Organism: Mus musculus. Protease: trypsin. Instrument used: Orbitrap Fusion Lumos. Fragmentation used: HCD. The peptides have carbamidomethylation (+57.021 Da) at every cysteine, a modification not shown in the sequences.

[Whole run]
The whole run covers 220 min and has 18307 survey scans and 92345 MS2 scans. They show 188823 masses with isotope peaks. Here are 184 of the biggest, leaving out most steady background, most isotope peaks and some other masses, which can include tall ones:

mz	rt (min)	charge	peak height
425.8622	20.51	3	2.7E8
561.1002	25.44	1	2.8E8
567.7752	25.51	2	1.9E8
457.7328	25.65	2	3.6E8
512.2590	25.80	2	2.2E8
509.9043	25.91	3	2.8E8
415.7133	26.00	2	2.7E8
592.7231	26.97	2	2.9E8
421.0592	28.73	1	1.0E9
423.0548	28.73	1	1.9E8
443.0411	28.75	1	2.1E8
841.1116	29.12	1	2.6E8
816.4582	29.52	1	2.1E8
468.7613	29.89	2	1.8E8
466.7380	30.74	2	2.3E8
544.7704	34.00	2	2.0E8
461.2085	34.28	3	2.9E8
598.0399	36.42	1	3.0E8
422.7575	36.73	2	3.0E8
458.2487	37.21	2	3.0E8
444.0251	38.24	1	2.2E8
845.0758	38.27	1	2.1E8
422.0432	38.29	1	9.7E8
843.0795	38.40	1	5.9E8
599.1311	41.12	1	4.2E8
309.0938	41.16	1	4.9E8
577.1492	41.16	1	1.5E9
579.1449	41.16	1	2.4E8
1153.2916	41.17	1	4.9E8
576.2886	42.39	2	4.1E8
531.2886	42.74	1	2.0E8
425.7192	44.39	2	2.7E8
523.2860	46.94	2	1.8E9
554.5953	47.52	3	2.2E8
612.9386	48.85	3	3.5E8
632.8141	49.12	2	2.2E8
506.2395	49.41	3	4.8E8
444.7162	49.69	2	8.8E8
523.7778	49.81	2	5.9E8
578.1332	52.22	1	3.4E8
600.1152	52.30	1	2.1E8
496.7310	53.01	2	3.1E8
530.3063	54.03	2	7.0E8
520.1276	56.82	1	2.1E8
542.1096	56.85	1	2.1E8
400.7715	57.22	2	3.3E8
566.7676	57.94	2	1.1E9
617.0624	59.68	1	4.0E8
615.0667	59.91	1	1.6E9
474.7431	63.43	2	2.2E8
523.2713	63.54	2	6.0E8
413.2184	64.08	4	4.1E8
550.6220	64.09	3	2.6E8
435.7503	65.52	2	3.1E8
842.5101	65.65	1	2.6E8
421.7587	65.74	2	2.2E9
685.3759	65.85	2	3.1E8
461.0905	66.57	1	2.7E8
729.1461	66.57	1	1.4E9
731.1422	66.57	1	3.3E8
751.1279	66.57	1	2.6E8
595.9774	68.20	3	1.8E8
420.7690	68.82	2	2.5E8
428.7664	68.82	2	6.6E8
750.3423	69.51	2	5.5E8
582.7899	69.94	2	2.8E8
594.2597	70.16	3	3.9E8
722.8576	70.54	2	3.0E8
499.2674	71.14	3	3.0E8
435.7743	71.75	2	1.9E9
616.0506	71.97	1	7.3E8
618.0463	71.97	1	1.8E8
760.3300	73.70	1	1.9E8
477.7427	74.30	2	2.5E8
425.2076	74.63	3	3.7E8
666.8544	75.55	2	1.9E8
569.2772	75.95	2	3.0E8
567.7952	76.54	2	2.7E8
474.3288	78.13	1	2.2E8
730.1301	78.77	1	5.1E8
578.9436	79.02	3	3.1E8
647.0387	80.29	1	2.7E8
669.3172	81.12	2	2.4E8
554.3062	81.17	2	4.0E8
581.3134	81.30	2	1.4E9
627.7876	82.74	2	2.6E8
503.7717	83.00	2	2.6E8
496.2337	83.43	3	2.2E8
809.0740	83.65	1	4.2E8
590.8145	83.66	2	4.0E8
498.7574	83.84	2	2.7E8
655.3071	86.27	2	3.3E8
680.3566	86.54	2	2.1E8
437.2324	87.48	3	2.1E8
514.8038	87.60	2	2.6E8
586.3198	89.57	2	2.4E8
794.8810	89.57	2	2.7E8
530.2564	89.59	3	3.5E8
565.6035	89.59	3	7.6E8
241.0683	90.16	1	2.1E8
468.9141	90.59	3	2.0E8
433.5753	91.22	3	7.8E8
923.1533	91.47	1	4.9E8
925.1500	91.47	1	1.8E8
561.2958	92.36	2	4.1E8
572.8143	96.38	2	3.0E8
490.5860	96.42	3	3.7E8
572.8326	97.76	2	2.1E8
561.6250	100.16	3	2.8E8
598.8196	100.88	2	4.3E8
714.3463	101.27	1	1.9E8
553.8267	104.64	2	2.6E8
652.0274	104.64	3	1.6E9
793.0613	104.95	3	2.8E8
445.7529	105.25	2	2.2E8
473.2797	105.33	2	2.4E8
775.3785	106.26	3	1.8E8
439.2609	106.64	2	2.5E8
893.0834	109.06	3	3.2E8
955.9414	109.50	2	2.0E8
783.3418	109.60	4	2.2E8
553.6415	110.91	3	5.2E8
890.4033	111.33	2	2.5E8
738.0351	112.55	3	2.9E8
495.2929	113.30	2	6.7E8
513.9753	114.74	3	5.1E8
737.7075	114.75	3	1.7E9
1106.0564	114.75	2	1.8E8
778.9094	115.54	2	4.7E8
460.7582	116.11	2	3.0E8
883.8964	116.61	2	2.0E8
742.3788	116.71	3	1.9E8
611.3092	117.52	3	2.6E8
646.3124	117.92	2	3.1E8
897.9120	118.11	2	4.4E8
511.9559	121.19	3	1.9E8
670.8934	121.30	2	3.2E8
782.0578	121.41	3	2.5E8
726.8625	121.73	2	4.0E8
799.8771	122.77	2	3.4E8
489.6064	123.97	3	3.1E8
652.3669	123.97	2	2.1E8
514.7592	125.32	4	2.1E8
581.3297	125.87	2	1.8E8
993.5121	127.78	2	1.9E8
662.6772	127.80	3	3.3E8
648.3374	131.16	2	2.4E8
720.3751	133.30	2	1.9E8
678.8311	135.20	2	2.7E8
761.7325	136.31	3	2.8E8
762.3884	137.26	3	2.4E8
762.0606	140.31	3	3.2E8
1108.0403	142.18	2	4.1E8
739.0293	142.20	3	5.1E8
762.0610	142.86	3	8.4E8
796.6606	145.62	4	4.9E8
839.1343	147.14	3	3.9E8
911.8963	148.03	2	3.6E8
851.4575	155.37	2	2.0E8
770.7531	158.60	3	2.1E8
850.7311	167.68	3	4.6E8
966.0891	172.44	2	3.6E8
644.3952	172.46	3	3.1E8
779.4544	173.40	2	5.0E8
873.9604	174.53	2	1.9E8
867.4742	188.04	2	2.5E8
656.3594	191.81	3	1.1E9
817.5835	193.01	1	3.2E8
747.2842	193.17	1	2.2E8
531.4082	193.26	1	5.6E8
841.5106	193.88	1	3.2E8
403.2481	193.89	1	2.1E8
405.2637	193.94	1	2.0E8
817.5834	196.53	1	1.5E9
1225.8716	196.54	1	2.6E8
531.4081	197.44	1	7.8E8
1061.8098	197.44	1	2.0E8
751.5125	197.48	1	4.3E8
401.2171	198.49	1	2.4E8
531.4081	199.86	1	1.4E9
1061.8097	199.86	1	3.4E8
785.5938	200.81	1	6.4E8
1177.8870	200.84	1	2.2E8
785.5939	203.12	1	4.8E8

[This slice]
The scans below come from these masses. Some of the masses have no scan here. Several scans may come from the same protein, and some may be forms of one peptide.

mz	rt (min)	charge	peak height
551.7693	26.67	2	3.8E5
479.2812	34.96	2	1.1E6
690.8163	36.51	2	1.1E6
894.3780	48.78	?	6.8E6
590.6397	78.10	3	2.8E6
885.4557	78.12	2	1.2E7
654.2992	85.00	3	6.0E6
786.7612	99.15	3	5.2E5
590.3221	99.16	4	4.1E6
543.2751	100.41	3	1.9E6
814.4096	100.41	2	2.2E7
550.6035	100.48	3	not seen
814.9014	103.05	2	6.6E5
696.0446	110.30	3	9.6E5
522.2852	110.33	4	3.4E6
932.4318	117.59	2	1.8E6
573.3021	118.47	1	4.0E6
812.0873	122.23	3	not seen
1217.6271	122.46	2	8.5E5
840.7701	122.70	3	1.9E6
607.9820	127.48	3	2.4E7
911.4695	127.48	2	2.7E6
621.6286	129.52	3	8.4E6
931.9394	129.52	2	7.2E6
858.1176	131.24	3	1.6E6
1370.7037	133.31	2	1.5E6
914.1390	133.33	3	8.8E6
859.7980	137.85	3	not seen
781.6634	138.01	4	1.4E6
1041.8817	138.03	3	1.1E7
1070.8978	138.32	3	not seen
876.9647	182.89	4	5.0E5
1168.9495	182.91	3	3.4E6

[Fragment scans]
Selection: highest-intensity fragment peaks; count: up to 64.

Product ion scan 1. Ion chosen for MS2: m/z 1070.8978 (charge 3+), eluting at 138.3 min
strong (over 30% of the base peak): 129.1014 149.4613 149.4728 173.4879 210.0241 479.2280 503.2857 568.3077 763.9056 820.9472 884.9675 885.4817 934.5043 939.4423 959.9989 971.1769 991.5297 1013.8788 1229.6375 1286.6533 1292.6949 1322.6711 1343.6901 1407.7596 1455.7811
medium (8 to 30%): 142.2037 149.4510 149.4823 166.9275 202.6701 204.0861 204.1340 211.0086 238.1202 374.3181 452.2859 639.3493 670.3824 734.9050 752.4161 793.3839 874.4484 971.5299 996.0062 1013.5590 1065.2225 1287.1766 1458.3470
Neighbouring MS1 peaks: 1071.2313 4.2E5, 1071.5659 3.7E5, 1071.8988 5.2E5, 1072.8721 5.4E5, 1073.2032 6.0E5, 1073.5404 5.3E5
Sequences that fit:
1. GDKPGLAIGGNIQAPHLEVNPSSVNIEGLEGK, high, 90%
Peak identities: 129.10 [y1-H2O]; 204.13 [y2]; 452.29 [internal-PGLAI]; 503.29 [y5]; 568.31 [b6]; 639.35 [b7]; 752.42 [b8]; 763.91 [b16(2+)]; 884.97 [b18(2+)]; 934.50 [b19(2+)]; 960.00 [y18(2+)]; 991.53 [b20(2+)]; 1065.22 [p-NH3(3+)]; 1229.64 [y12]; 1286.65 [y25(2+)]; 1292.69 [b14]; 1343.69 [y13]; 1455.78 [y29(2+)]

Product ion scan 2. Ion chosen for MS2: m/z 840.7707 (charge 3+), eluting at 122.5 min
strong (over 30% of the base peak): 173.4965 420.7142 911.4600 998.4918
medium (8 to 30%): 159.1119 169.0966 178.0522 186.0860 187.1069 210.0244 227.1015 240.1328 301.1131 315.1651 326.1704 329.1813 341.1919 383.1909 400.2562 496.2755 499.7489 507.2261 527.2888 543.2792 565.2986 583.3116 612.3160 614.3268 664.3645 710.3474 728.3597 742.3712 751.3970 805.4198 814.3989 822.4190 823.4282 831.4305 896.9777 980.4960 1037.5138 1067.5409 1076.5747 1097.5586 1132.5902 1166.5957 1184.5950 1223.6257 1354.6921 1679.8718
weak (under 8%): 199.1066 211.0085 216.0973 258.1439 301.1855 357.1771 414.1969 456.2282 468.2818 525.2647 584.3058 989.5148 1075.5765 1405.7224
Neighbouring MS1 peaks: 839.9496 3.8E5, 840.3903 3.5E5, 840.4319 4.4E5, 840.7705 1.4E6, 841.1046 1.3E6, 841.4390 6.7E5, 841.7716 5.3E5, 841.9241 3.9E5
Sequences that fit:
1. VSAGLDGQIPEVGLSVSAPESSVGHK, very high, 99%
Peak identities: 159.11 [a2]; 169.10 [b2-H2O]; 186.09 [internal-GQ]; 187.11 [b2]; 199.11 [internal-PE-CO]; 216.10 [internal-SAG]; 227.10 [internal-PE]; 240.13 [b3-H2O]; 258.14 [b3]; 301.11 [internal-DGQ]; 315.17 [b4]; 326.17 [internal-PEV]; 329.18 [internal-SAGL]; 341.19 [y3]; 357.18 [internal-AGLD]; 383.19 [internal-PEVG]; 414.20 [internal-LDGQ]; 420.71 [y8(2+)]; 456.23 [y9(2+)]; 496.28 [internal-PEVGL]; 499.75 [y10(2+)]; 525.26 [b6-H2O]; 527.29 [y5]; 543.28 [b6]; 583.31 [internal-PEVGLS]; 614.33 [y6]; 710.35 [b8-H2O]; 728.36 [b8]; 822.42 [y8-H2O]; 823.43 [b9-H2O]; 831.43 [y17-H2O(2+)]; 896.98 [y18(2+)]; 911.46 [y9]; 980.50 [y10-H2O]; 989.51 [y20(2+)]; 998.49 [y10]; 1067.54 [b11]; 1097.56 [y11]; 1166.60 [b12]; 1184.60 [y12]; 1223.63 [b13]; 1354.69 [y14]; 1405.72 [b15-H2O]; 1679.87 [y17]

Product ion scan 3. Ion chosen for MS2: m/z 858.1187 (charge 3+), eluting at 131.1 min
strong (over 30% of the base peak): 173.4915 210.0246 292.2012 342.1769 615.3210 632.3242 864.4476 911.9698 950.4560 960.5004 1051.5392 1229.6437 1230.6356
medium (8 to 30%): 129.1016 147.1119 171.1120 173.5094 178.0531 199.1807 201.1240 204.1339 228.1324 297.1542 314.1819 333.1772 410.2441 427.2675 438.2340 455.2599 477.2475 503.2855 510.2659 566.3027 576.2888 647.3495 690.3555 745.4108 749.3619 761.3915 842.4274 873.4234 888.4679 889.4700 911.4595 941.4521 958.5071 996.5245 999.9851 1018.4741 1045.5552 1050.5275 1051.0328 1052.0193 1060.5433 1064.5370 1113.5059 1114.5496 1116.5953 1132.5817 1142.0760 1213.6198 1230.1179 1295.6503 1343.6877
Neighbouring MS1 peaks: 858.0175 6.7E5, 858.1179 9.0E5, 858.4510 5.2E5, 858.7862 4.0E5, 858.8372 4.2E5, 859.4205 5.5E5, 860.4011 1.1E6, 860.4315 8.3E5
Sequences that fit:
1. IGGNIQAPHLEVNPSSVNIEGLEGK, very high, 99%
Peak identities: 129.10 [y1-H2O]; 147.11 [y1]; 171.11 [b2]; 204.13 [y2]; 228.13 [b3]; 297.15 [internal-QAP]; 314.18 [a4]; 333.18 [y3]; 342.18 [b4]; 427.27 [a5]; 438.23 [b5-NH3]; 455.26 [b5]; 477.25 [internal-PHLE]; 503.29 [y5]; 566.30 [b6-NH3]; 615.32 [y12(2+)]; 632.32 [y6]; 690.36 [internal-PHLEVN]; 745.41 [y7]; 842.43 [y8-NH3]; 888.47 [b9]; 889.47 [b9 isotope]; 911.46 [y17(2+)]; 958.51 [y9]; 1045.56 [y10]; 1050.53 [y20-H2O(2+)]; 1051.03 [y20-NH3(2+)]; 1051.54 [y20-NH3(2+) isotope]; 1132.58 [y11]; 1213.62 [b24(2+)]; 1229.64 [b12]; 1230.12 [y24(2+)]; 1343.69 [b13]

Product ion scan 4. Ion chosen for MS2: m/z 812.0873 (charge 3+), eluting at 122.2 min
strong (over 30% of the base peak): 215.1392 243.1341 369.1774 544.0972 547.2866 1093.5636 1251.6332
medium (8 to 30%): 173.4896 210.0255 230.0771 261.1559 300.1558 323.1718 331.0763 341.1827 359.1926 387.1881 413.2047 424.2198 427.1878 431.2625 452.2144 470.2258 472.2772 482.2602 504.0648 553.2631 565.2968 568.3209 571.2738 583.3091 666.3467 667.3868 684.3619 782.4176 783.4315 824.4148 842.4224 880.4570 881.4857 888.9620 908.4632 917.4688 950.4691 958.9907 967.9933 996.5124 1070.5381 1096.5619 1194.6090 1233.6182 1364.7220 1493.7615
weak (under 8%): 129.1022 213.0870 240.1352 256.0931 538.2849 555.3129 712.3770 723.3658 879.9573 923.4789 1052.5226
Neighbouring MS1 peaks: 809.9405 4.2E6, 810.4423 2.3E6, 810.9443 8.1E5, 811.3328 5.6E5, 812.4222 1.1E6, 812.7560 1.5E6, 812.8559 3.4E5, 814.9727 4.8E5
Sequences that fit:
1. IEGSITGPSVEIGTPDVDVHGLGGK, very high, 99%
Peak identities: 129.10 [y1-H2O]; 213.09 [internal-PD]; 215.14 [a2]; 243.13 [b2]; 261.16 [y3]; 300.16 [b3]; 341.18 [internal-GPSV]; 359.19 [a4]; 369.18 [b4-H2O]; 387.19 [b4]; 413.20 [internal-PSVE]; 431.26 [y5]; 482.26 [b5-H2O]; 538.28 [y11-H2O(2+)]; 547.29 [y11(2+)]; 568.32 [y6]; 583.31 [b6-H2O]; 667.39 [y7]; 712.38 [y22(3+)]; 782.42 [y8]; 824.41 [b9-H2O]; 842.42 [b9]; 879.96 [y18-H2O(2+)]; 880.46 [y18-H2O(2+) isotope]; 881.49 [y9]; 888.96 [y18(2+)]; 908.46 [y19-H2O(2+)]; 917.47 [y19(2+)]; 923.48 [b10-H2O]; 958.99 [y20-H2O(2+)]; 967.99 [y20(2+)]; 996.51 [y10]; 1052.52 [b11-H2O]; 1070.54 [b11]; 1093.56 [y11]; 1096.56 [y23(2+)]; 1194.61 [y12]; 1233.62 [y13-H2O]; 1251.63 [y13]; 1364.72 [y14]; 1493.76 [y15]

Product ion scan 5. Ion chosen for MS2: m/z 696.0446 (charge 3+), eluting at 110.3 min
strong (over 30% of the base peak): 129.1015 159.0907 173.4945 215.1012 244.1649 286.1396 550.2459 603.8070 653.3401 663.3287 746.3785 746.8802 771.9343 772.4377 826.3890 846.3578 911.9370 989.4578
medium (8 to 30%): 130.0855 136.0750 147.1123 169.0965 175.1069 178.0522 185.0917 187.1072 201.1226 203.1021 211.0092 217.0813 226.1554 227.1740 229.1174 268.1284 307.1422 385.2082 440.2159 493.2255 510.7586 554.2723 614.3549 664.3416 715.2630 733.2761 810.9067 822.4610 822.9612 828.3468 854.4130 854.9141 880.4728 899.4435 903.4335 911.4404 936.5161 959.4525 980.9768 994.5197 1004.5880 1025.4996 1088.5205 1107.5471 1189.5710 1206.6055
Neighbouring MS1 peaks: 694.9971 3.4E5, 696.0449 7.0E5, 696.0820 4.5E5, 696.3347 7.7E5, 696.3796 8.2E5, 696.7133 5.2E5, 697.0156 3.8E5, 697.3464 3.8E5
Sequences that fit:
1. VDIDTPQVDVHGPDLKIPK, high, 90%
Peak identities: 129.10 [y1-H2O]; 130.09 [y1-NH3]; 147.11 [y1]; 187.11 [a2]; 215.10 [b2]; 226.16 [y2-H2O]; 244.16 [y2]; 771.93 [y14(2+)]; 772.44 [y14(2+) isotope]; 822.46 [y15(2+)]; 822.96 [y15(2+) isotope]; 936.52 [y17(2+)]; 1004.59 [y9]

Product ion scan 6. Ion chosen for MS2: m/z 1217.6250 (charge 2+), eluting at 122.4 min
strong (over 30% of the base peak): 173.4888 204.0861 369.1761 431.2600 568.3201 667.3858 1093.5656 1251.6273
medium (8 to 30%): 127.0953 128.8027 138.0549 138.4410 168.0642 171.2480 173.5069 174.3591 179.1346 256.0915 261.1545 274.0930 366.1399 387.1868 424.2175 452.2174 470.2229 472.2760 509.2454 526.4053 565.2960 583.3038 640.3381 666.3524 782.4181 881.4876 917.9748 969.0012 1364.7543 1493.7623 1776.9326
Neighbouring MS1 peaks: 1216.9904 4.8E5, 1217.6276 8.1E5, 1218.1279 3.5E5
The same neutral mass as scan 4, in a different charge state and at about the same time. The peaks in common include that scan's y5, y6, y7, y8, y9, y11, y13 and y15.
Sequences that fit:
1. IEGSITGPSVEIGTPDVDVHGLGGK, high, 90%
Peak identities: 261.15 [y3]; 369.18 [b4-H2O]; 387.19 [b4]; 431.26 [y5]; 568.32 [y6]; 583.30 [b6-H2O]; 640.34 [b7-H2O]; 667.39 [y7]; 782.42 [y8]; 881.49 [y9]; 1093.57 [y11]; 1251.63 [y13]; 1493.76 [y15]; 1776.93 [y18]

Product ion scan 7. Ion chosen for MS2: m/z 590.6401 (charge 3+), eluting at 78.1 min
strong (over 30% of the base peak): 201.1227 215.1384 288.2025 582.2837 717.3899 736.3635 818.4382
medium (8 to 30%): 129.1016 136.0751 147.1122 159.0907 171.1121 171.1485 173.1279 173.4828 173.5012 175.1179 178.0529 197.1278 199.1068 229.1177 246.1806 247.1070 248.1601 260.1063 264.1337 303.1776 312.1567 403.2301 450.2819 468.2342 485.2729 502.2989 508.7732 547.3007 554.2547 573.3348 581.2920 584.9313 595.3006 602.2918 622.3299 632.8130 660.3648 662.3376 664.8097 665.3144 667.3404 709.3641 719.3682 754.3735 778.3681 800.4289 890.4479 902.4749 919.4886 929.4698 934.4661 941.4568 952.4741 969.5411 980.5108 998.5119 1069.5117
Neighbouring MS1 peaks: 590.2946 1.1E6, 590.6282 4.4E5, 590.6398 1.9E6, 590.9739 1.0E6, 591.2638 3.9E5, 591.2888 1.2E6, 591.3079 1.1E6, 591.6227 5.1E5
Sequences that fit:
1. LPSGSGPASPTTGSAVDIR, very high, 99%
Peak identities: 171.11 [internal-AV]; 175.12 [y1]; 199.11 [internal-PT]; 201.12 [internal-DI-CO]; 229.12 [internal-DI]; 288.20 [y2]; 403.23 [y3]; 485.27 [y4-NH3]; 502.30 [y4]; 508.77 [y10(2+)]; 573.33 [y5]; 660.36 [y6]; 667.34 [b8]; 717.39 [y7]; 736.36 [b9-H2O]; 754.37 [b9]; 800.43 [y8-H2O]; 818.44 [y8]; 919.49 [y9]; 934.47 [b11-H2O]; 952.47 [b11]

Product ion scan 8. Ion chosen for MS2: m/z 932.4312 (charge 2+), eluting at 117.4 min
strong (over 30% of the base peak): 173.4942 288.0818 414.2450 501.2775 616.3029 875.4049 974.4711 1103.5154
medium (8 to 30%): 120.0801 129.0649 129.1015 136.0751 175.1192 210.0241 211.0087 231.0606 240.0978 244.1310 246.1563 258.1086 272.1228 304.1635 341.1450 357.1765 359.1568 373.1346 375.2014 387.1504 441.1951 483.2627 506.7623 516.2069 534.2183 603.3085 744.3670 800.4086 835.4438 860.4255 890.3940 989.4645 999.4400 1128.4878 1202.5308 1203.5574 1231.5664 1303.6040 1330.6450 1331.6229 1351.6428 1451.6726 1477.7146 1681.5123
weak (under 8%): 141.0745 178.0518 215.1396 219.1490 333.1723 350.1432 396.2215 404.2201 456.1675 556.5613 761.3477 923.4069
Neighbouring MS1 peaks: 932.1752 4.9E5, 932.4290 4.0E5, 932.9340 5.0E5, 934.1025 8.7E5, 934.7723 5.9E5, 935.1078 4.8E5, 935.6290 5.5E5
Sequences that fit:
1. DDGVFVQEVMQN(deam)SPAAR, very high, 99%
Peak identities: 120.08 [imm F]; 175.12 [y1]; 231.06 [b2]; 240.10 [internal-QE-H2O]; 246.16 [y2]; 258.11 [internal-QE]; 272.12 [internal-DGV]; 288.08 [b3]; 304.16 [internal-GVF]; 357.18 [internal-VQE]; 359.16 [a4]; 375.20 [internal-FVQ]; 387.15 [b4]; 414.25 [y4]; 483.26 [y5-H2O]; 501.28 [y5]; 516.21 [b5-H2O]; 534.22 [b5]; 616.30 [y6]; 744.37 [y7]; 761.35 [b7]; 875.40 [y8]; 890.39 [b8]; 974.47 [y9]; 989.46 [b9]; 1103.52 [y10]; 1231.57 [y11]; 1330.65 [y12]; 1477.71 [y13]

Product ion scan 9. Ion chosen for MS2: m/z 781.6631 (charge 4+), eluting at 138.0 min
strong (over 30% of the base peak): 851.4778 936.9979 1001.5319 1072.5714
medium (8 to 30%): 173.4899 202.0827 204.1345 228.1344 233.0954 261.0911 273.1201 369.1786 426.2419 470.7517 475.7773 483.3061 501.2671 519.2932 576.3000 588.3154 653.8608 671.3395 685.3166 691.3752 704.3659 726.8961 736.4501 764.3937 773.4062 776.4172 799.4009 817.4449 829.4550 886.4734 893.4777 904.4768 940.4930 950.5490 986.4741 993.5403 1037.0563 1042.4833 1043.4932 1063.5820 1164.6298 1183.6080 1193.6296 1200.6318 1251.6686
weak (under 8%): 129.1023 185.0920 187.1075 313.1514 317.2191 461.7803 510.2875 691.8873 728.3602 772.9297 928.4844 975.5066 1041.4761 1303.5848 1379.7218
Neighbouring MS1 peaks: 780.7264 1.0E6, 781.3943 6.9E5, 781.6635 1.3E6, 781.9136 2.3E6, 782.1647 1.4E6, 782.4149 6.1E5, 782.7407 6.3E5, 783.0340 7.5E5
Sequences that fit:
1. GGIRVPGVDVSSSLGAGSVEVQAPSLQSGDIGK, very high, 99%
Peak identities: 129.10 [y1-H2O]; 185.09 [internal-PS]; 187.11 [y2-NH3]; 204.13 [y2]; 228.13 [b3]; 273.12 [internal-QSG]; 317.22 [y3]; 369.18 [internal-PGVD]; 426.24 [b9(2+)]; 475.78 [b10(2+)]; 483.31 [b5]; 501.27 [y10(2+)]; 510.29 [b11-H2O(2+)]; 519.29 [b11(2+)]; 576.30 [y6]; 653.86 [b14-H2O(2+)]; 691.38 [b15(2+)]; 704.37 [y7]; 726.90 [b16(2+)]; 736.45 [b8]; 799.40 [y16-NH3(2+)]; 817.44 [y8]; 851.48 [b9]; 886.47 [y9-H2O]; 904.48 [y9]; 950.55 [b10]; 1001.53 [y10]; 1072.57 [y11]; 1183.61 [y12-NH3]; 1193.63 [b13-H2O]; 1200.63 [y12]

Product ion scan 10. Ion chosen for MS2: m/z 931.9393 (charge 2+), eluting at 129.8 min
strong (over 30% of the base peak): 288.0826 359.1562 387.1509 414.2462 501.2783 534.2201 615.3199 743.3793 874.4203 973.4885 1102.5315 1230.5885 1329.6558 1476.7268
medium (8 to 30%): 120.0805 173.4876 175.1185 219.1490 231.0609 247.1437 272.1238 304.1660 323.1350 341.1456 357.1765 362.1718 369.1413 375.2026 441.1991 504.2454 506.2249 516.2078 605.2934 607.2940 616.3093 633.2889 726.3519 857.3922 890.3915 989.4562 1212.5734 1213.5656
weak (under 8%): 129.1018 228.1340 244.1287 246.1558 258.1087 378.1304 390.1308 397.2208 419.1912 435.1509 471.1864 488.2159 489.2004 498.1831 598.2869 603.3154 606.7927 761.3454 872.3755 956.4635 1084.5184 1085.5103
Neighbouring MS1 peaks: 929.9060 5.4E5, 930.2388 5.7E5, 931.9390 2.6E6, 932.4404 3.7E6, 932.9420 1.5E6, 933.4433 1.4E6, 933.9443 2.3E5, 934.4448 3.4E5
Against scan 8, the neutral mass is about 0.98 Da lighter. Shared peaks include that scan's b5, b7, b8, b9, y1, y2, y4 and y5. Moved by the same mass: scan 8's y6 to 615.32, y7 to 743.38, y8 to 874.42, y9 to 973.49, y10 to 1102.53.
Sequences that fit:
1. DDGVFVQEVMQNSPAAR, very high, 99%
Peak identities: 120.08 [imm F]; 175.12 [y1]; 219.15 [internal-VF-CO]; 228.13 [internal-VQ]; 231.06 [b2]; 246.16 [y2]; 247.14 [internal-VF]; 258.11 [internal-QE]; 272.12 [internal-DGV]; 288.08 [b3]; 304.17 [internal-GVF]; 357.18 [internal-VQE]; 359.16 [a4]; 369.14 [b4-H2O]; 375.20 [internal-FVQ]; 387.15 [b4]; 397.22 [y4-NH3]; 414.25 [y4]; 419.19 [internal-DGVF]; 488.22 [internal-QEVM]; 501.28 [y5]; 504.25 [internal-FVQE]; 506.22 [a5]; 516.21 [b5-H2O]; 534.22 [b5]; 605.29 [a6]; 606.79 [y11-H2O(2+)]; 607.29 [y11-H2O(2+) isotope]; 615.32 [y6]; 633.29 [b6]; 726.35 [y7-NH3]; 743.38 [y7]; 761.35 [b7]; 857.39 [y8-NH3]; 872.38 [b8-H2O]; 874.42 [y8]; 890.39 [b8]; 956.46 [y9-NH3]; 973.49 [y9]; 989.46 [b9]; 1084.52 [y10-H2O]; 1085.51 [y10-NH3]; 1102.53 [y10]; 1212.57 [y11-H2O]; 1213.57 [y11-NH3]; 1230.59 [y11]; 1329.66 [y12]; 1476.73 [y13]

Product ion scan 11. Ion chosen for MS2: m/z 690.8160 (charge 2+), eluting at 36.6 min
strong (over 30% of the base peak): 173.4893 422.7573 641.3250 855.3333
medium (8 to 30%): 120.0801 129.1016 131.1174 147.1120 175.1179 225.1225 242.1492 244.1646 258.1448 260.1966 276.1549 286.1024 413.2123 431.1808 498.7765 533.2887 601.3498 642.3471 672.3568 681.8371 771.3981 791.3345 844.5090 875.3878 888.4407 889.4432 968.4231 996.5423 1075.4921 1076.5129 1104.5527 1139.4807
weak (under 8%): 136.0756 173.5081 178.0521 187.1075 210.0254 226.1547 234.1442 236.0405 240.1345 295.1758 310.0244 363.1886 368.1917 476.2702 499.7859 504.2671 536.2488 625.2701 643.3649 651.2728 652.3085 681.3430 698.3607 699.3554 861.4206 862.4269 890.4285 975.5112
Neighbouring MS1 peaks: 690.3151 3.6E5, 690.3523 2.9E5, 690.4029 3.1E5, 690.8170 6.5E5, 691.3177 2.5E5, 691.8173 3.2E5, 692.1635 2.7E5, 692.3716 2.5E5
Sequences that fit:
1. LQGNIGM(ox)DACASK, very high, 99%
Peak identities: 129.10 [y1-H2O]; 147.11 [y1]; 225.12 [b2-NH3]; 234.14 [y2]; 242.15 [b2]; 413.21 [b4]; 536.25 [y5]; 625.27 [y12-H2O(2+)]; 651.27 [y6]; 791.33 [y8-CH4SO]; 855.33 [y8]; 968.42 [y9]; 1139.48 [y11]

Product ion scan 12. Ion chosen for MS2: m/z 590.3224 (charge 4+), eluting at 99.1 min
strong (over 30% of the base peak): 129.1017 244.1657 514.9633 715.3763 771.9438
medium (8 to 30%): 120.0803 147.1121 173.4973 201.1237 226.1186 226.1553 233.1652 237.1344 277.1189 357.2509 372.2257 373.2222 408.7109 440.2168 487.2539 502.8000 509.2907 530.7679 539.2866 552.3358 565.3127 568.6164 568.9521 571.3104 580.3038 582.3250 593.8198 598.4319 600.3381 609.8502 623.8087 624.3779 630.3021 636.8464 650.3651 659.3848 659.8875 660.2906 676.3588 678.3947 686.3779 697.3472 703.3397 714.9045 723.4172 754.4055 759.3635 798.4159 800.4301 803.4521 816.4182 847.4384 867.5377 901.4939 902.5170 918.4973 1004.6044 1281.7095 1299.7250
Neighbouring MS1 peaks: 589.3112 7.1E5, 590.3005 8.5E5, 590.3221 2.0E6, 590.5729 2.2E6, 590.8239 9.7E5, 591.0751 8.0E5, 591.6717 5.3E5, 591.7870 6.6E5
Compared with scan 5, the neutral mass is about 272.15 Da heavier. The peaks in common include that scan's y1, y2, y9 and y14(2+). Shifted by that mass: that scan's b2 to 487.25 (b5 here).
Sequences that fit:
1. GSKVDIDTPQVDVHGPDLKIPK, very high, 99%
Peak identities: 129.10 [y1-H2O]; 147.11 [y1]; 226.12 [internal-PQ]; 226.16 [y2-H2O]; 237.13 [internal-VH]; 244.17 [y2]; 357.25 [y3]; 372.23 [b4]; 408.71 [b8(2+)]; 440.22 [internal-PQVD]; 487.25 [b5]; 502.80 [y9(2+)]; 514.96 [y14(3+)]; 539.29 [internal-PQVDV]; 552.34 [y10(2+)]; 582.33 [b6-H2O]; 598.43 [y5]; 600.34 [b6]; 609.85 [y11(2+)]; 659.38 [y12(2+)]; 659.89 [y12(2+) isotope]; 697.35 [b7-H2O]; 714.90 [y13-NH3(2+)]; 715.38 [b7]; 723.42 [y13(2+)]; 771.94 [y14(2+)]; 798.42 [b8-H2O]; 816.42 [b8]; 867.54 [y8]; 1004.60 [y9]

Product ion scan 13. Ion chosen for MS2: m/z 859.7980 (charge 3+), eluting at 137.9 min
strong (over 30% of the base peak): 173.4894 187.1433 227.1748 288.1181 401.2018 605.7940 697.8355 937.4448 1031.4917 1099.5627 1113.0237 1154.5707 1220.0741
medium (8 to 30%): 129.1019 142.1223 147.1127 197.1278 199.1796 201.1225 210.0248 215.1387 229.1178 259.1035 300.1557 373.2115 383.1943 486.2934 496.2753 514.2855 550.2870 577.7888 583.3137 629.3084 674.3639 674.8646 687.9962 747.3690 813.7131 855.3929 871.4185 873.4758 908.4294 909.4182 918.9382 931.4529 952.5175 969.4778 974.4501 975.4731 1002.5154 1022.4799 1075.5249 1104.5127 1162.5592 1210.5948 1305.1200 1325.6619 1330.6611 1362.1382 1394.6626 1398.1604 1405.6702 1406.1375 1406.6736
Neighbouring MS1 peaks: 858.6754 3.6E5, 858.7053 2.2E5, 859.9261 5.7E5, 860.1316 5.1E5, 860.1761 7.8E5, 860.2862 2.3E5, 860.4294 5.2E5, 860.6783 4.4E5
Sequences that fit:
1. VPGVKGEGLDVNVTLPEGDISISGPK, high, 90%
Peak identities: 129.10 [y1-H2O]; 147.11 [y1]; 197.13 [b2]; 550.29 [y11(2+)]; 583.31 [b12(2+)]; 674.36 [b14-H2O(2+)]; 674.86 [b14-NH3(2+)]; 873.48 [y9]; 952.52 [b10]; 1002.52 [y10]; 1099.56 [y11]

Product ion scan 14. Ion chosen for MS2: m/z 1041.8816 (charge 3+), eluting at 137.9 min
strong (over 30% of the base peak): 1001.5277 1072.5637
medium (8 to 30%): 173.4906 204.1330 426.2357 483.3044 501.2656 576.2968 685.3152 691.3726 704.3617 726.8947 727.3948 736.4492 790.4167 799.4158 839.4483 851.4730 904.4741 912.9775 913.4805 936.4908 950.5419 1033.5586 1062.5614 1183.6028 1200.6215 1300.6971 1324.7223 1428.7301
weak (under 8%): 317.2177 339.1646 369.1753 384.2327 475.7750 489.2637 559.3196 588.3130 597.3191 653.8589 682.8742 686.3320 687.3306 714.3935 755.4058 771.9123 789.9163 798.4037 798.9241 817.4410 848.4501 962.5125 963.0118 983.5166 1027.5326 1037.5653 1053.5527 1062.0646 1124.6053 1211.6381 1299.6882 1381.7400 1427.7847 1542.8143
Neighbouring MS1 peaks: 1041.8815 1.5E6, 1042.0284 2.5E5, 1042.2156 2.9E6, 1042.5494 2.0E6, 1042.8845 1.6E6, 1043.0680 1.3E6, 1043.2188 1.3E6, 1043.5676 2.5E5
Same neutral mass as scan 9, at another charge and at about the same time. Recurring here: that scan's y6, y7, y8, y9, y10, y10(2+), y11 and y12.
Sequences that fit:
1. GGIRVPGVDVSSSLGAGSVEVQAPSLQSGDIGK, very high, 99%
Peak identities: 204.13 [y2]; 317.22 [y3]; 369.18 [internal-PGVD]; 384.23 [b4]; 426.24 [b9(2+)]; 475.78 [b10(2+)]; 483.30 [b5]; 489.26 [y5]; 501.27 [y10(2+)]; 576.30 [y6]; 597.32 [b13-H2O(2+)]; 653.86 [b14-H2O(2+)]; 687.33 [y7-NH3]; 691.37 [b15(2+)]; 704.36 [y7]; 726.89 [b16(2+)]; 727.39 [b16(2+) isotope]; 736.45 [b8]; 755.41 [b17(2+)]; 789.92 [b18-H2O(2+)]; 790.42 [b18-NH3(2+)]; 798.92 [b18(2+)]; 817.44 [y8]; 839.45 [b19-H2O(2+)]; 848.45 [b19(2+)]; 851.47 [b9]; 904.47 [y9]; 912.98 [b20(2+)]; 913.48 [b20(2+) isotope]; 950.54 [b10]; 962.51 [b21(2+)]; 963.01 [b21(2+) isotope]; 983.52 [y10-H2O]; 1001.53 [y10]; 1037.57 [b11]; 1053.55 [b23-NH3(2+)]; 1062.06 [b23(2+)]; 1062.56 [b23(2+) isotope]; 1072.56 [y11]; 1124.61 [b12]; 1183.60 [y12-NH3]; 1200.62 [y12]; 1211.64 [b13]; 1299.69 [y13]; 1300.70 [y13 isotope]; 1324.72 [b14]; 1381.74 [b15]; 1428.73 [y14]

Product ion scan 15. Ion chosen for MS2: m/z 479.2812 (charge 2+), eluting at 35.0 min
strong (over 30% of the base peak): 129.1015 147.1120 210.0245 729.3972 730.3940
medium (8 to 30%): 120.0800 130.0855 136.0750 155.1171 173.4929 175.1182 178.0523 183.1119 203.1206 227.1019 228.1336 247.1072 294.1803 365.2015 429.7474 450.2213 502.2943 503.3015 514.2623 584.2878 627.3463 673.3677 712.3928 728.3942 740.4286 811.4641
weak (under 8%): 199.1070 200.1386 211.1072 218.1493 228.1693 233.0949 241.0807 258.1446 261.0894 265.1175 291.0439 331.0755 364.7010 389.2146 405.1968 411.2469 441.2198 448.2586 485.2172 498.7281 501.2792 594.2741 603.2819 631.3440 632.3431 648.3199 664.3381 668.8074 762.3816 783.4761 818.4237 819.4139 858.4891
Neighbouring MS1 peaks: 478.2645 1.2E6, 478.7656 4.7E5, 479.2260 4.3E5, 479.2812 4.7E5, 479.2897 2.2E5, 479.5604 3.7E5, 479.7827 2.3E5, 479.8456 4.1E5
Sequences that fit:
1. VKGPQMAVK, very high, 99%
Peak identities: 129.10 [y1-H2O]; 130.09 [y1-NH3]; 147.11 [y1]; 183.11 [b4-NH3(2+)]; 228.17 [b2]; 429.75 [y8(2+)]; 448.26 [y4]; 673.37 [y6]; 712.39 [b7]; 730.39 [y7]; 811.46 [b8]; 858.49 [y8]

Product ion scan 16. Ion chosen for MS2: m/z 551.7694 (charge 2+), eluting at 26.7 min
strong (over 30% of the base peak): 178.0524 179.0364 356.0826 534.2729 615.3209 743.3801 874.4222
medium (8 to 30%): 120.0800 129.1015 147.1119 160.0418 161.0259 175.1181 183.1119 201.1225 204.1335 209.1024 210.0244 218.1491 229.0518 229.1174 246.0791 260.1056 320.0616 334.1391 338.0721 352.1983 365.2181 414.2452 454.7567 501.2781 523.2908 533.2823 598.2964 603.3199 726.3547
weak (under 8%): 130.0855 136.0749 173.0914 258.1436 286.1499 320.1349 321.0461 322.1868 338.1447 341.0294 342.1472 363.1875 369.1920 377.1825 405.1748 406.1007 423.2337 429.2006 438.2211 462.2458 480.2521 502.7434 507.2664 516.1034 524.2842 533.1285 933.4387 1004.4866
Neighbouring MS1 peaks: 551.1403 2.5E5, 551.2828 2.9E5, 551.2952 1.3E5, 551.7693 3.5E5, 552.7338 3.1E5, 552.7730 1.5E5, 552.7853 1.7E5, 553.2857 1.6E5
Against scan 10, the neutral mass is about 760.34 Da lighter. The peaks in common include that scan's y1, y4, y5, y6, y7 and y8. Shifted by that mass: that scan's b9 to 229.12 (b2 here).
Sequences that fit:
1. EVMQNSPAAR, very high, 99%
Peak identities: 175.12 [y1]; 201.12 [a2]; 229.12 [b2]; 342.15 [b3-H2O]; 363.19 [y7-H2O(2+)]; 414.25 [y4]; 429.20 [y8-NH3(2+)]; 501.28 [y5]; 598.30 [y6-NH3]; 615.32 [y6]; 726.35 [y7-NH3]; 743.38 [y7]; 874.42 [y8]

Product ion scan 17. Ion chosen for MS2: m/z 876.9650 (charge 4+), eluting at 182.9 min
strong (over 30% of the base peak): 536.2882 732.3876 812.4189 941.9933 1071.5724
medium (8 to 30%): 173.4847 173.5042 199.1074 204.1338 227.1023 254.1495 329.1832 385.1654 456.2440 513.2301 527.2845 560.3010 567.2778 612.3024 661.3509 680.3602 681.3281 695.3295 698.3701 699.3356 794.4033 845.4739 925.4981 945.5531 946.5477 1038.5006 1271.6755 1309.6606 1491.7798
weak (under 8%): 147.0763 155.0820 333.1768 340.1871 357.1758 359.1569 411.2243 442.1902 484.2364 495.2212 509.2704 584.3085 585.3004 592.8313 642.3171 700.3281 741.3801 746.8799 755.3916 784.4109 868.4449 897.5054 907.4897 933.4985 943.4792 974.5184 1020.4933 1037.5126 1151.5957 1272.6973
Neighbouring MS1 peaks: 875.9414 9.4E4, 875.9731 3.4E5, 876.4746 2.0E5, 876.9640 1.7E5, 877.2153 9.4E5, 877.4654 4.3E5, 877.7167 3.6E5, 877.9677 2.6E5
Sequences that fit:
1. GEGIGLDVALPTGEVTLPGVSGDVSLPEIATGGLEGK, very high, 99%
Peak identities: 155.08 [internal-PG]; 199.11 [internal-PT]; 204.13 [y2]; 227.10 [internal-PE]; 254.15 [internal-PGV]; 329.18 [a4]; 333.18 [y3]; 340.19 [internal-LPE]; 357.18 [b4]; 359.16 [internal-VSGD]; 411.22 [internal-PEIA]; 509.27 [b6-H2O]; 513.23 [internal-PGVSGD]; 527.28 [b6]; 536.29 [y11(2+)]; 560.30 [y6]; 584.31 [y12-NH3(2+)]; 592.83 [y12(2+)]; 642.32 [b7]; 661.35 [y7]; 732.39 [y8]; 741.38 [b8]; 794.40 [b9-H2O]; 812.42 [b9]; 845.47 [y9]; 897.51 [a10]; 907.49 [b10-H2O]; 925.50 [b10]; 941.99 [y20(2+)]; 974.52 [y10]; 1071.57 [y11]; 1271.68 [y13]; 1309.66 [b14]; 1491.78 [b16-H2O]

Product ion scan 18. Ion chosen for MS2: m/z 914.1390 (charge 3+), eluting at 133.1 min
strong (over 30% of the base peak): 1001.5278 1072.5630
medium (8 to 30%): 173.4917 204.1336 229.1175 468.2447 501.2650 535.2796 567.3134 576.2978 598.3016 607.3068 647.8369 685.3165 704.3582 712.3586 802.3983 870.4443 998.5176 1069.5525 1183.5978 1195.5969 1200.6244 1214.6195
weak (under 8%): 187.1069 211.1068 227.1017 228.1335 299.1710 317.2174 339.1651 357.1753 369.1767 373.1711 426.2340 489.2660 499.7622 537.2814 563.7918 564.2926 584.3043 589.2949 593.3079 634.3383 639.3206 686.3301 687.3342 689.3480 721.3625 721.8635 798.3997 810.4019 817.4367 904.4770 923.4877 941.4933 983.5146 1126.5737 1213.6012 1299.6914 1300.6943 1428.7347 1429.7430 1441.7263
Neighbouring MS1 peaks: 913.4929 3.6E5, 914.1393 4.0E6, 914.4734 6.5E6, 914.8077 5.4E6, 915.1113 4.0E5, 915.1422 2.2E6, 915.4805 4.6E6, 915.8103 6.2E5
Relative to scan 14, this peptide measures about 383.23 Da lighter. Shared peaks include that scan's y8, y9, y10, y10(2+), y11, y12, y13 and y14. Shifted by that mass: that scan's b9 to 468.24 (b5 here), b10 to 567.31 (b6 here), b14 to 941.49 (b10 here), b15 to 998.52 (b11 here).
Sequences that fit:
1. VPGVDVSSSLGAGSVEVQAPSLQSGDIGK, high, 95%
Peak identities: 187.11 [y2-NH3]; 204.13 [y2]; 211.11 [internal-VE-H2O]; 228.13 [internal-VQ]; 229.12 [internal-VE]; 299.17 [internal-VQA]; 317.22 [y3]; 339.17 [internal-EVQ-H2O]; 357.18 [internal-EVQ]; 369.18 [internal-PGVD]; 373.17 [internal-GSVE]; 426.23 [internal-PSLQ]; 468.24 [b5]; 489.27 [y5]; 501.27 [y10(2+)]; 567.31 [b6]; 576.30 [y6]; 687.33 [y7-NH3]; 704.36 [y7]; 810.40 [b9-H2O]; 817.44 [y8]; 904.48 [y9]; 923.49 [b10-H2O]; 941.49 [b10]; 983.51 [y10-H2O]; 998.52 [b11]; 1001.53 [y10]; 1069.55 [b12]; 1072.56 [y11]; 1126.57 [b13]; 1183.60 [y12-NH3]; 1195.60 [b14-H2O]; 1200.62 [y12]; 1213.60 [b14]; 1299.69 [y13]; 1300.69 [y13 isotope]; 1428.73 [y14]; 1429.74 [y14 isotope]; 1441.73 [b16]

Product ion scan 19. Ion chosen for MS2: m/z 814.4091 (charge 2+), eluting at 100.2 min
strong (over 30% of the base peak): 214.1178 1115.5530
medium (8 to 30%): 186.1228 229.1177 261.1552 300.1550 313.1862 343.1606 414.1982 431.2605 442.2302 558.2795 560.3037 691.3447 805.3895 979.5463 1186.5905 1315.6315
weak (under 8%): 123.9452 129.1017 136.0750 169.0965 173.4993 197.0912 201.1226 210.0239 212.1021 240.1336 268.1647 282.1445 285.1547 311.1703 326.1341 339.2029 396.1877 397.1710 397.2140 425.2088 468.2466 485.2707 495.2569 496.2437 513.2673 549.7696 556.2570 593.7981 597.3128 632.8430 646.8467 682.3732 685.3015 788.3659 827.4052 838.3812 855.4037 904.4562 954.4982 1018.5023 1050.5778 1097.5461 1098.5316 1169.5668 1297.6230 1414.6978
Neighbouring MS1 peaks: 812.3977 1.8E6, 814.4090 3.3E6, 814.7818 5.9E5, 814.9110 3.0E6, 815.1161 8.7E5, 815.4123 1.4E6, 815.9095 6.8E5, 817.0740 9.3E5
Sequences that fit:
1. VNVEAPNVNMEGLGGK, very high, 99%
Peak identities: 129.10 [y1-H2O]; 169.10 [internal-AP]; 186.12 [a2]; 197.09 [b2-NH3]; 201.12 [internal-VE-CO]; 212.10 [internal-PN]; 214.12 [b2]; 229.12 [internal-VE]; 261.16 [y3]; 282.14 [internal-VEA-H2O]; 285.15 [internal-GLGG]; 300.16 [internal-VEA]; 311.17 [internal-PNV]; 313.19 [b3]; 343.16 [internal-NVE]; 414.20 [internal-NVEA]; 431.26 [y5]; 442.23 [b4]; 485.27 [a5]; 495.26 [b5-H2O]; 496.24 [b5-NH3]; 513.27 [b5]; 549.77 [y11-NH3(2+)]; 556.26 [internal-PNVNM]; 558.28 [y11(2+)]; 560.30 [y6]; 593.80 [y12(2+)]; 685.30 [internal-PNVNME]; 691.34 [y7]; 788.37 [y8-NH3]; 805.39 [y8]; 904.46 [y9]; 1018.50 [y10]; 1097.55 [y11-H2O]; 1098.53 [y11-NH3]; 1115.55 [y11]; 1169.57 [y12-NH3]; 1186.59 [y12]; 1297.62 [y13-H2O]; 1315.63 [y13]; 1414.70 [y14]

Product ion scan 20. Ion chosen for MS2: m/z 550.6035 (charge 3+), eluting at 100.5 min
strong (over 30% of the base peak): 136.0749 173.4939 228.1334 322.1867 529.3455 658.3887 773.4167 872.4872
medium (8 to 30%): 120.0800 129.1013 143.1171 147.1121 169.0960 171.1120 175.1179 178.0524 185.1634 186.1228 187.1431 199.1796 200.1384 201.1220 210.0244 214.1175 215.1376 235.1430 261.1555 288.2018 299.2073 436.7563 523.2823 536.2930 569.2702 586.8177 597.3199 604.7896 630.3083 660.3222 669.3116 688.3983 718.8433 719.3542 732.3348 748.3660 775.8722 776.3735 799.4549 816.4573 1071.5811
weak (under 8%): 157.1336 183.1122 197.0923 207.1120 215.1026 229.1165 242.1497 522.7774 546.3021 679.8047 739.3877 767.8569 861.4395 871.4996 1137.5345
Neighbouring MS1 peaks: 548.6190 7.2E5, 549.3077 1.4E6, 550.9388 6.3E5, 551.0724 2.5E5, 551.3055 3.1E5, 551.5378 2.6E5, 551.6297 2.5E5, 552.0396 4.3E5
Sequences that fit:
1. VNVEAPNVNMEGLGGK + a sodium ion in place of a proton (+21.982 Da) (site open), low, 40%
2. something unlisted, low, 60%
Peak identities: 129.10 [y1-H2O]; 147.11 [y1]; 186.12 [a2]; 197.09 [b2-NH3]; 214.12 [b2]; 261.16 [y3]; 569.27 [y11(2+)]; 604.79 [y12(2+)]; 669.31 [y13(2+)]; 718.84 [y14(2+)]; 775.87 [y15(2+)]; 776.37 [y15(2+) isotope]; 1137.53 [y11]

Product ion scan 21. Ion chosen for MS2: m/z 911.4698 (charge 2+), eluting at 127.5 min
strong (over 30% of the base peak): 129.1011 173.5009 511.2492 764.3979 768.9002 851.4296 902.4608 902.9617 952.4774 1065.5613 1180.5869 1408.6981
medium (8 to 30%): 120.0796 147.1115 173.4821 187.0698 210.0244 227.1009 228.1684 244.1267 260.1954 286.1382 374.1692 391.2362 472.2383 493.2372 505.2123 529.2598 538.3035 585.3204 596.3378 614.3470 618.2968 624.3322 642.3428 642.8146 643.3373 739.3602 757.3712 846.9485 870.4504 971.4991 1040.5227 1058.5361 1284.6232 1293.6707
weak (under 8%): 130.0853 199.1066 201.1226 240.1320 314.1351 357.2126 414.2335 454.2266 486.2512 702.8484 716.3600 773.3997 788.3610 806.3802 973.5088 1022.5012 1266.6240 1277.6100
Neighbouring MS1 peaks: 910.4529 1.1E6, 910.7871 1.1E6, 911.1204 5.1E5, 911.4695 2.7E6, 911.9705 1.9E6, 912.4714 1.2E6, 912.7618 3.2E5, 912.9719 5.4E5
Sequences that fit:
1. EGVKDIDITSPEFMIK, very high, 99%
Peak identities: 120.08 [imm F]; 129.10 [y1-H2O]; 130.09 [y1-NH3]; 147.11 [y1]; 187.07 [b2]; 199.11 [internal-PE-CO]; 227.10 [internal-PE]; 228.17 [internal-VK]; 244.13 [internal-KD]; 260.20 [y2]; 286.14 [b3]; 314.14 [internal-SPE]; 357.21 [internal-KDI]; 374.17 [internal-PEF]; 391.24 [y3]; 414.23 [b4]; 472.24 [internal-KDID]; 486.25 [b9(2+)]; 505.21 [internal-PEFM]; 511.25 [b5-H2O]; 529.26 [b5]; 538.30 [y4]; 614.35 [a6]; 618.30 [internal-PEFMI]; 624.33 [b6-H2O]; 642.34 [b6]; 642.81 [b12(2+)]; 739.36 [b7-H2O]; 757.37 [b7]; 764.40 [y6]; 768.90 [y13(2+)]; 846.95 [y15(2+)]; 851.43 [y7]; 870.45 [b8]; 902.46 [p-H2O(2+)]; 902.96 [p-H2O(2+) isotope]; 952.48 [y8]; 971.50 [b9]; 1040.52 [b10-H2O]; 1058.54 [b10]; 1065.56 [y9]; 1180.59 [y10]; 1266.62 [b12-H2O]; 1284.62 [b12]; 1293.67 [y11]; 1408.70 [y12]

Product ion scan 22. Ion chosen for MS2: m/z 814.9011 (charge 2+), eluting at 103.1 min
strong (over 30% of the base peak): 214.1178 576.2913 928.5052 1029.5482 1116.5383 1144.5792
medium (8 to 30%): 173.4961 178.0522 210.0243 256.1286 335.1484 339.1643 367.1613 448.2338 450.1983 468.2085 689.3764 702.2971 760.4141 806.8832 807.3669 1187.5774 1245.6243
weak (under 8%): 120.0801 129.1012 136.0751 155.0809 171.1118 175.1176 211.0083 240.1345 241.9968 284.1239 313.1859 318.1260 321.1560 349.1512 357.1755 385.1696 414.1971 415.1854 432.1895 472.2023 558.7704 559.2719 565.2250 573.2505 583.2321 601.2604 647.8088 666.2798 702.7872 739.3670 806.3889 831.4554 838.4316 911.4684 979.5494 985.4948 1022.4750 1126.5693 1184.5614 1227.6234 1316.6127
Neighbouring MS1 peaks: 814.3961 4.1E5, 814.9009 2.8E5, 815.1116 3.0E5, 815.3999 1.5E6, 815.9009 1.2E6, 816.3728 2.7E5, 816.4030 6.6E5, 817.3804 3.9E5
Sequences that fit:
1. VNVEAPN(deam)VNMEGLGGK, very low, 35%
2. VNVEAPNVN(deam)MEGLGGK, very low, 30%
3. something unlisted, very low, 35%
The peaks do not settle the modification site.
Peak identities (best match): 129.10 [y1-H2O]; 214.12 [b2]; 313.19 [b3]; 558.77 [y11(2+)]; 559.27 [y11(2+) isotope]; 806.39 [p-NH3(2+)]; 806.88 [p-NH3(2+) isotope]; 1116.54 [y11]; 1187.58 [y12]; 1316.61 [y13]

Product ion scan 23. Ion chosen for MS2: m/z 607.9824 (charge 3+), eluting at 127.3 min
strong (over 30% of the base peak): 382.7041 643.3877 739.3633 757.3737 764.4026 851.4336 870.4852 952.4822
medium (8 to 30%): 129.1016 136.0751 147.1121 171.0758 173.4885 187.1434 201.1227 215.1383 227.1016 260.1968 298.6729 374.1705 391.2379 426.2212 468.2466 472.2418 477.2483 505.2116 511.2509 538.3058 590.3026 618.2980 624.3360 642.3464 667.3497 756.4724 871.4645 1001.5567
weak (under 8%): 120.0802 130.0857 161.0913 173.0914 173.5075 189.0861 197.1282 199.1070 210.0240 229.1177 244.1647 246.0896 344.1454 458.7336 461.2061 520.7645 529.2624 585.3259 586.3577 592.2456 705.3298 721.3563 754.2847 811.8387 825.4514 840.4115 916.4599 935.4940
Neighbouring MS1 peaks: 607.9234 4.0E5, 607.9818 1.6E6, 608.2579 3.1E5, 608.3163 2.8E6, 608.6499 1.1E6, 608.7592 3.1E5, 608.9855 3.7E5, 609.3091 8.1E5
The same neutral mass as scan 21, in a different charge state and at about the same time. Shared peaks include scan 21's b7, y1, y2, y3, y4, y6, y7 and y8.
Sequences that fit:
1. EGVKDIDITSPEFMIK, very high, 99%
Peak identities: 120.08 [imm F]; 129.10 [y1-H2O]; 130.09 [y1-NH3]; 147.11 [y1]; 161.09 [internal-TS-CO]; 171.08 [internal-TS-H2O]; 187.14 [internal-IT-CO]; 189.09 [internal-TS]; 197.13 [internal-IT-H2O]; 199.11 [b4-NH3(2+)]; 201.12 [internal-DI-CO]; 215.14 [internal-IT]; 227.10 [internal-PE]; 229.12 [internal-DI]; 260.20 [y2]; 344.15 [internal-DID]; 374.17 [internal-PEF]; 382.70 [y6(2+)]; 391.24 [y3]; 426.22 [y7(2+)]; 461.21 [internal-SPEF]; 472.24 [internal-KDID]; 477.25 [b9-H2O(2+)]; 505.21 [internal-PEFM]; 511.25 [b5-H2O]; 520.76 [b10-H2O(2+)]; 529.26 [b5]; 538.31 [y4]; 618.30 [internal-PEFMI]; 624.34 [b6-H2O]; 642.35 [b6]; 667.35 [y5]; 739.36 [b7-H2O]; 757.37 [b7]; 764.40 [y6]; 851.43 [y7]; 952.48 [y8]

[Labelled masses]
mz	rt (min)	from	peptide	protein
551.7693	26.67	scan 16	EVMQNSPAAR	Ahnak
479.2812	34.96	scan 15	VKGPQMAVK	Ahnak
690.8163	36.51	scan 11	LQGNIGM(ox)DACASK	Ahnak
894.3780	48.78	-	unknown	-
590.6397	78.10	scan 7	LPSGSGPASPTTGSAVDIR	Ahnak
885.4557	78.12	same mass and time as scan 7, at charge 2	LPSGSGPASPTTGSAVDIR	Ahnak
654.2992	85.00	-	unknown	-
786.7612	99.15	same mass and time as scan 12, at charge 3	GSKVDIDTPQVDVHGPDLKIPK	Ahnak
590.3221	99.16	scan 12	GSKVDIDTPQVDVHGPDLKIPK	Ahnak
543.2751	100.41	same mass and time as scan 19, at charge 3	VNVEAPNVNMEGLGGK	Ahnak
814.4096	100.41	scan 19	VNVEAPNVNMEGLGGK	Ahnak
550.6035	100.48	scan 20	VNVEAPNVNMEGLGGK, carrying a sodium ion in place of a proton (+21.982 Da) at an undetermined site (only a guess)	Ahnak, if the peptide is right
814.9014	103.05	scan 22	VNVEAPN(deam)VNMEGLGGK (only a guess)	Ahnak, if the peptide is right
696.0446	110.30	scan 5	VDIDTPQVDVHGPDLKIPK	Ahnak
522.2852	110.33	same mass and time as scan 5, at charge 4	VDIDTPQVDVHGPDLKIPK	Ahnak
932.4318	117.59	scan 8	DDGVFVQEVMQN(deam)SPAAR	Ahnak
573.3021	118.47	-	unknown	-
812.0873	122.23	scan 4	IEGSITGPSVEIGTPDVDVHGLGGK	Ahnak
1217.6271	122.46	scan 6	IEGSITGPSVEIGTPDVDVHGLGGK	Ahnak
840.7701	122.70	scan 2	VSAGLDGQIPEVGLSVSAPESSVGHK	Ahnak
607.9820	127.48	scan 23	EGVKDIDITSPEFMIK	Ahnak
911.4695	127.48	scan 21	EGVKDIDITSPEFMIK	Ahnak
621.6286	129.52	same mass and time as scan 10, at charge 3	DDGVFVQEVMQNSPAAR	Ahnak
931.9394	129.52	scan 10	DDGVFVQEVMQNSPAAR	Ahnak
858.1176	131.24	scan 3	IGGNIQAPHLEVNPSSVNIEGLEGK	Ahnak
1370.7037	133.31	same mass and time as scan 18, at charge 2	VPGVDVSSSLGAGSVEVQAPSLQSGDIGK	Ahnak
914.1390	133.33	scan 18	VPGVDVSSSLGAGSVEVQAPSLQSGDIGK	Ahnak
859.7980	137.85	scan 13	VPGVKGEGLDVNVTLPEGDISISGPK	Ahnak
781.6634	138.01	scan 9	GGIRVPGVDVSSSLGAGSVEVQAPSLQSGDIGK	Ahnak
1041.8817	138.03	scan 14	GGIRVPGVDVSSSLGAGSVEVQAPSLQSGDIGK	Ahnak
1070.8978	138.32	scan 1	GDKPGLAIGGNIQAPHLEVNPSSVNIEGLEGK	Ahnak
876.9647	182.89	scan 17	GEGIGLDVALPTGEVTLPGVSGDVSLPEIATGGLEGK	Ahnak
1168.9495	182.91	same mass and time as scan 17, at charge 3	GEGIGLDVALPTGEVTLPGVSGDVSLPEIATGGLEGK	Ahnak

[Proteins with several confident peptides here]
- Scans 1, 2, 3, 4, 5, 6, 7, 8, 9, 10, 11, 12, 13, 14, 15, 16, 17, 18, 19, 21 and 23: 17 peptides of AHNAK nucleoprotein (Ahnak, E9Q616). These scans cover residues 30-46, 169-184, 209-227, 273-305, 318-375, 397-434, 452-488, 535-543, 639-680 and 729-750 of its 5656 residues. Scans 20 and 22 may belong here too.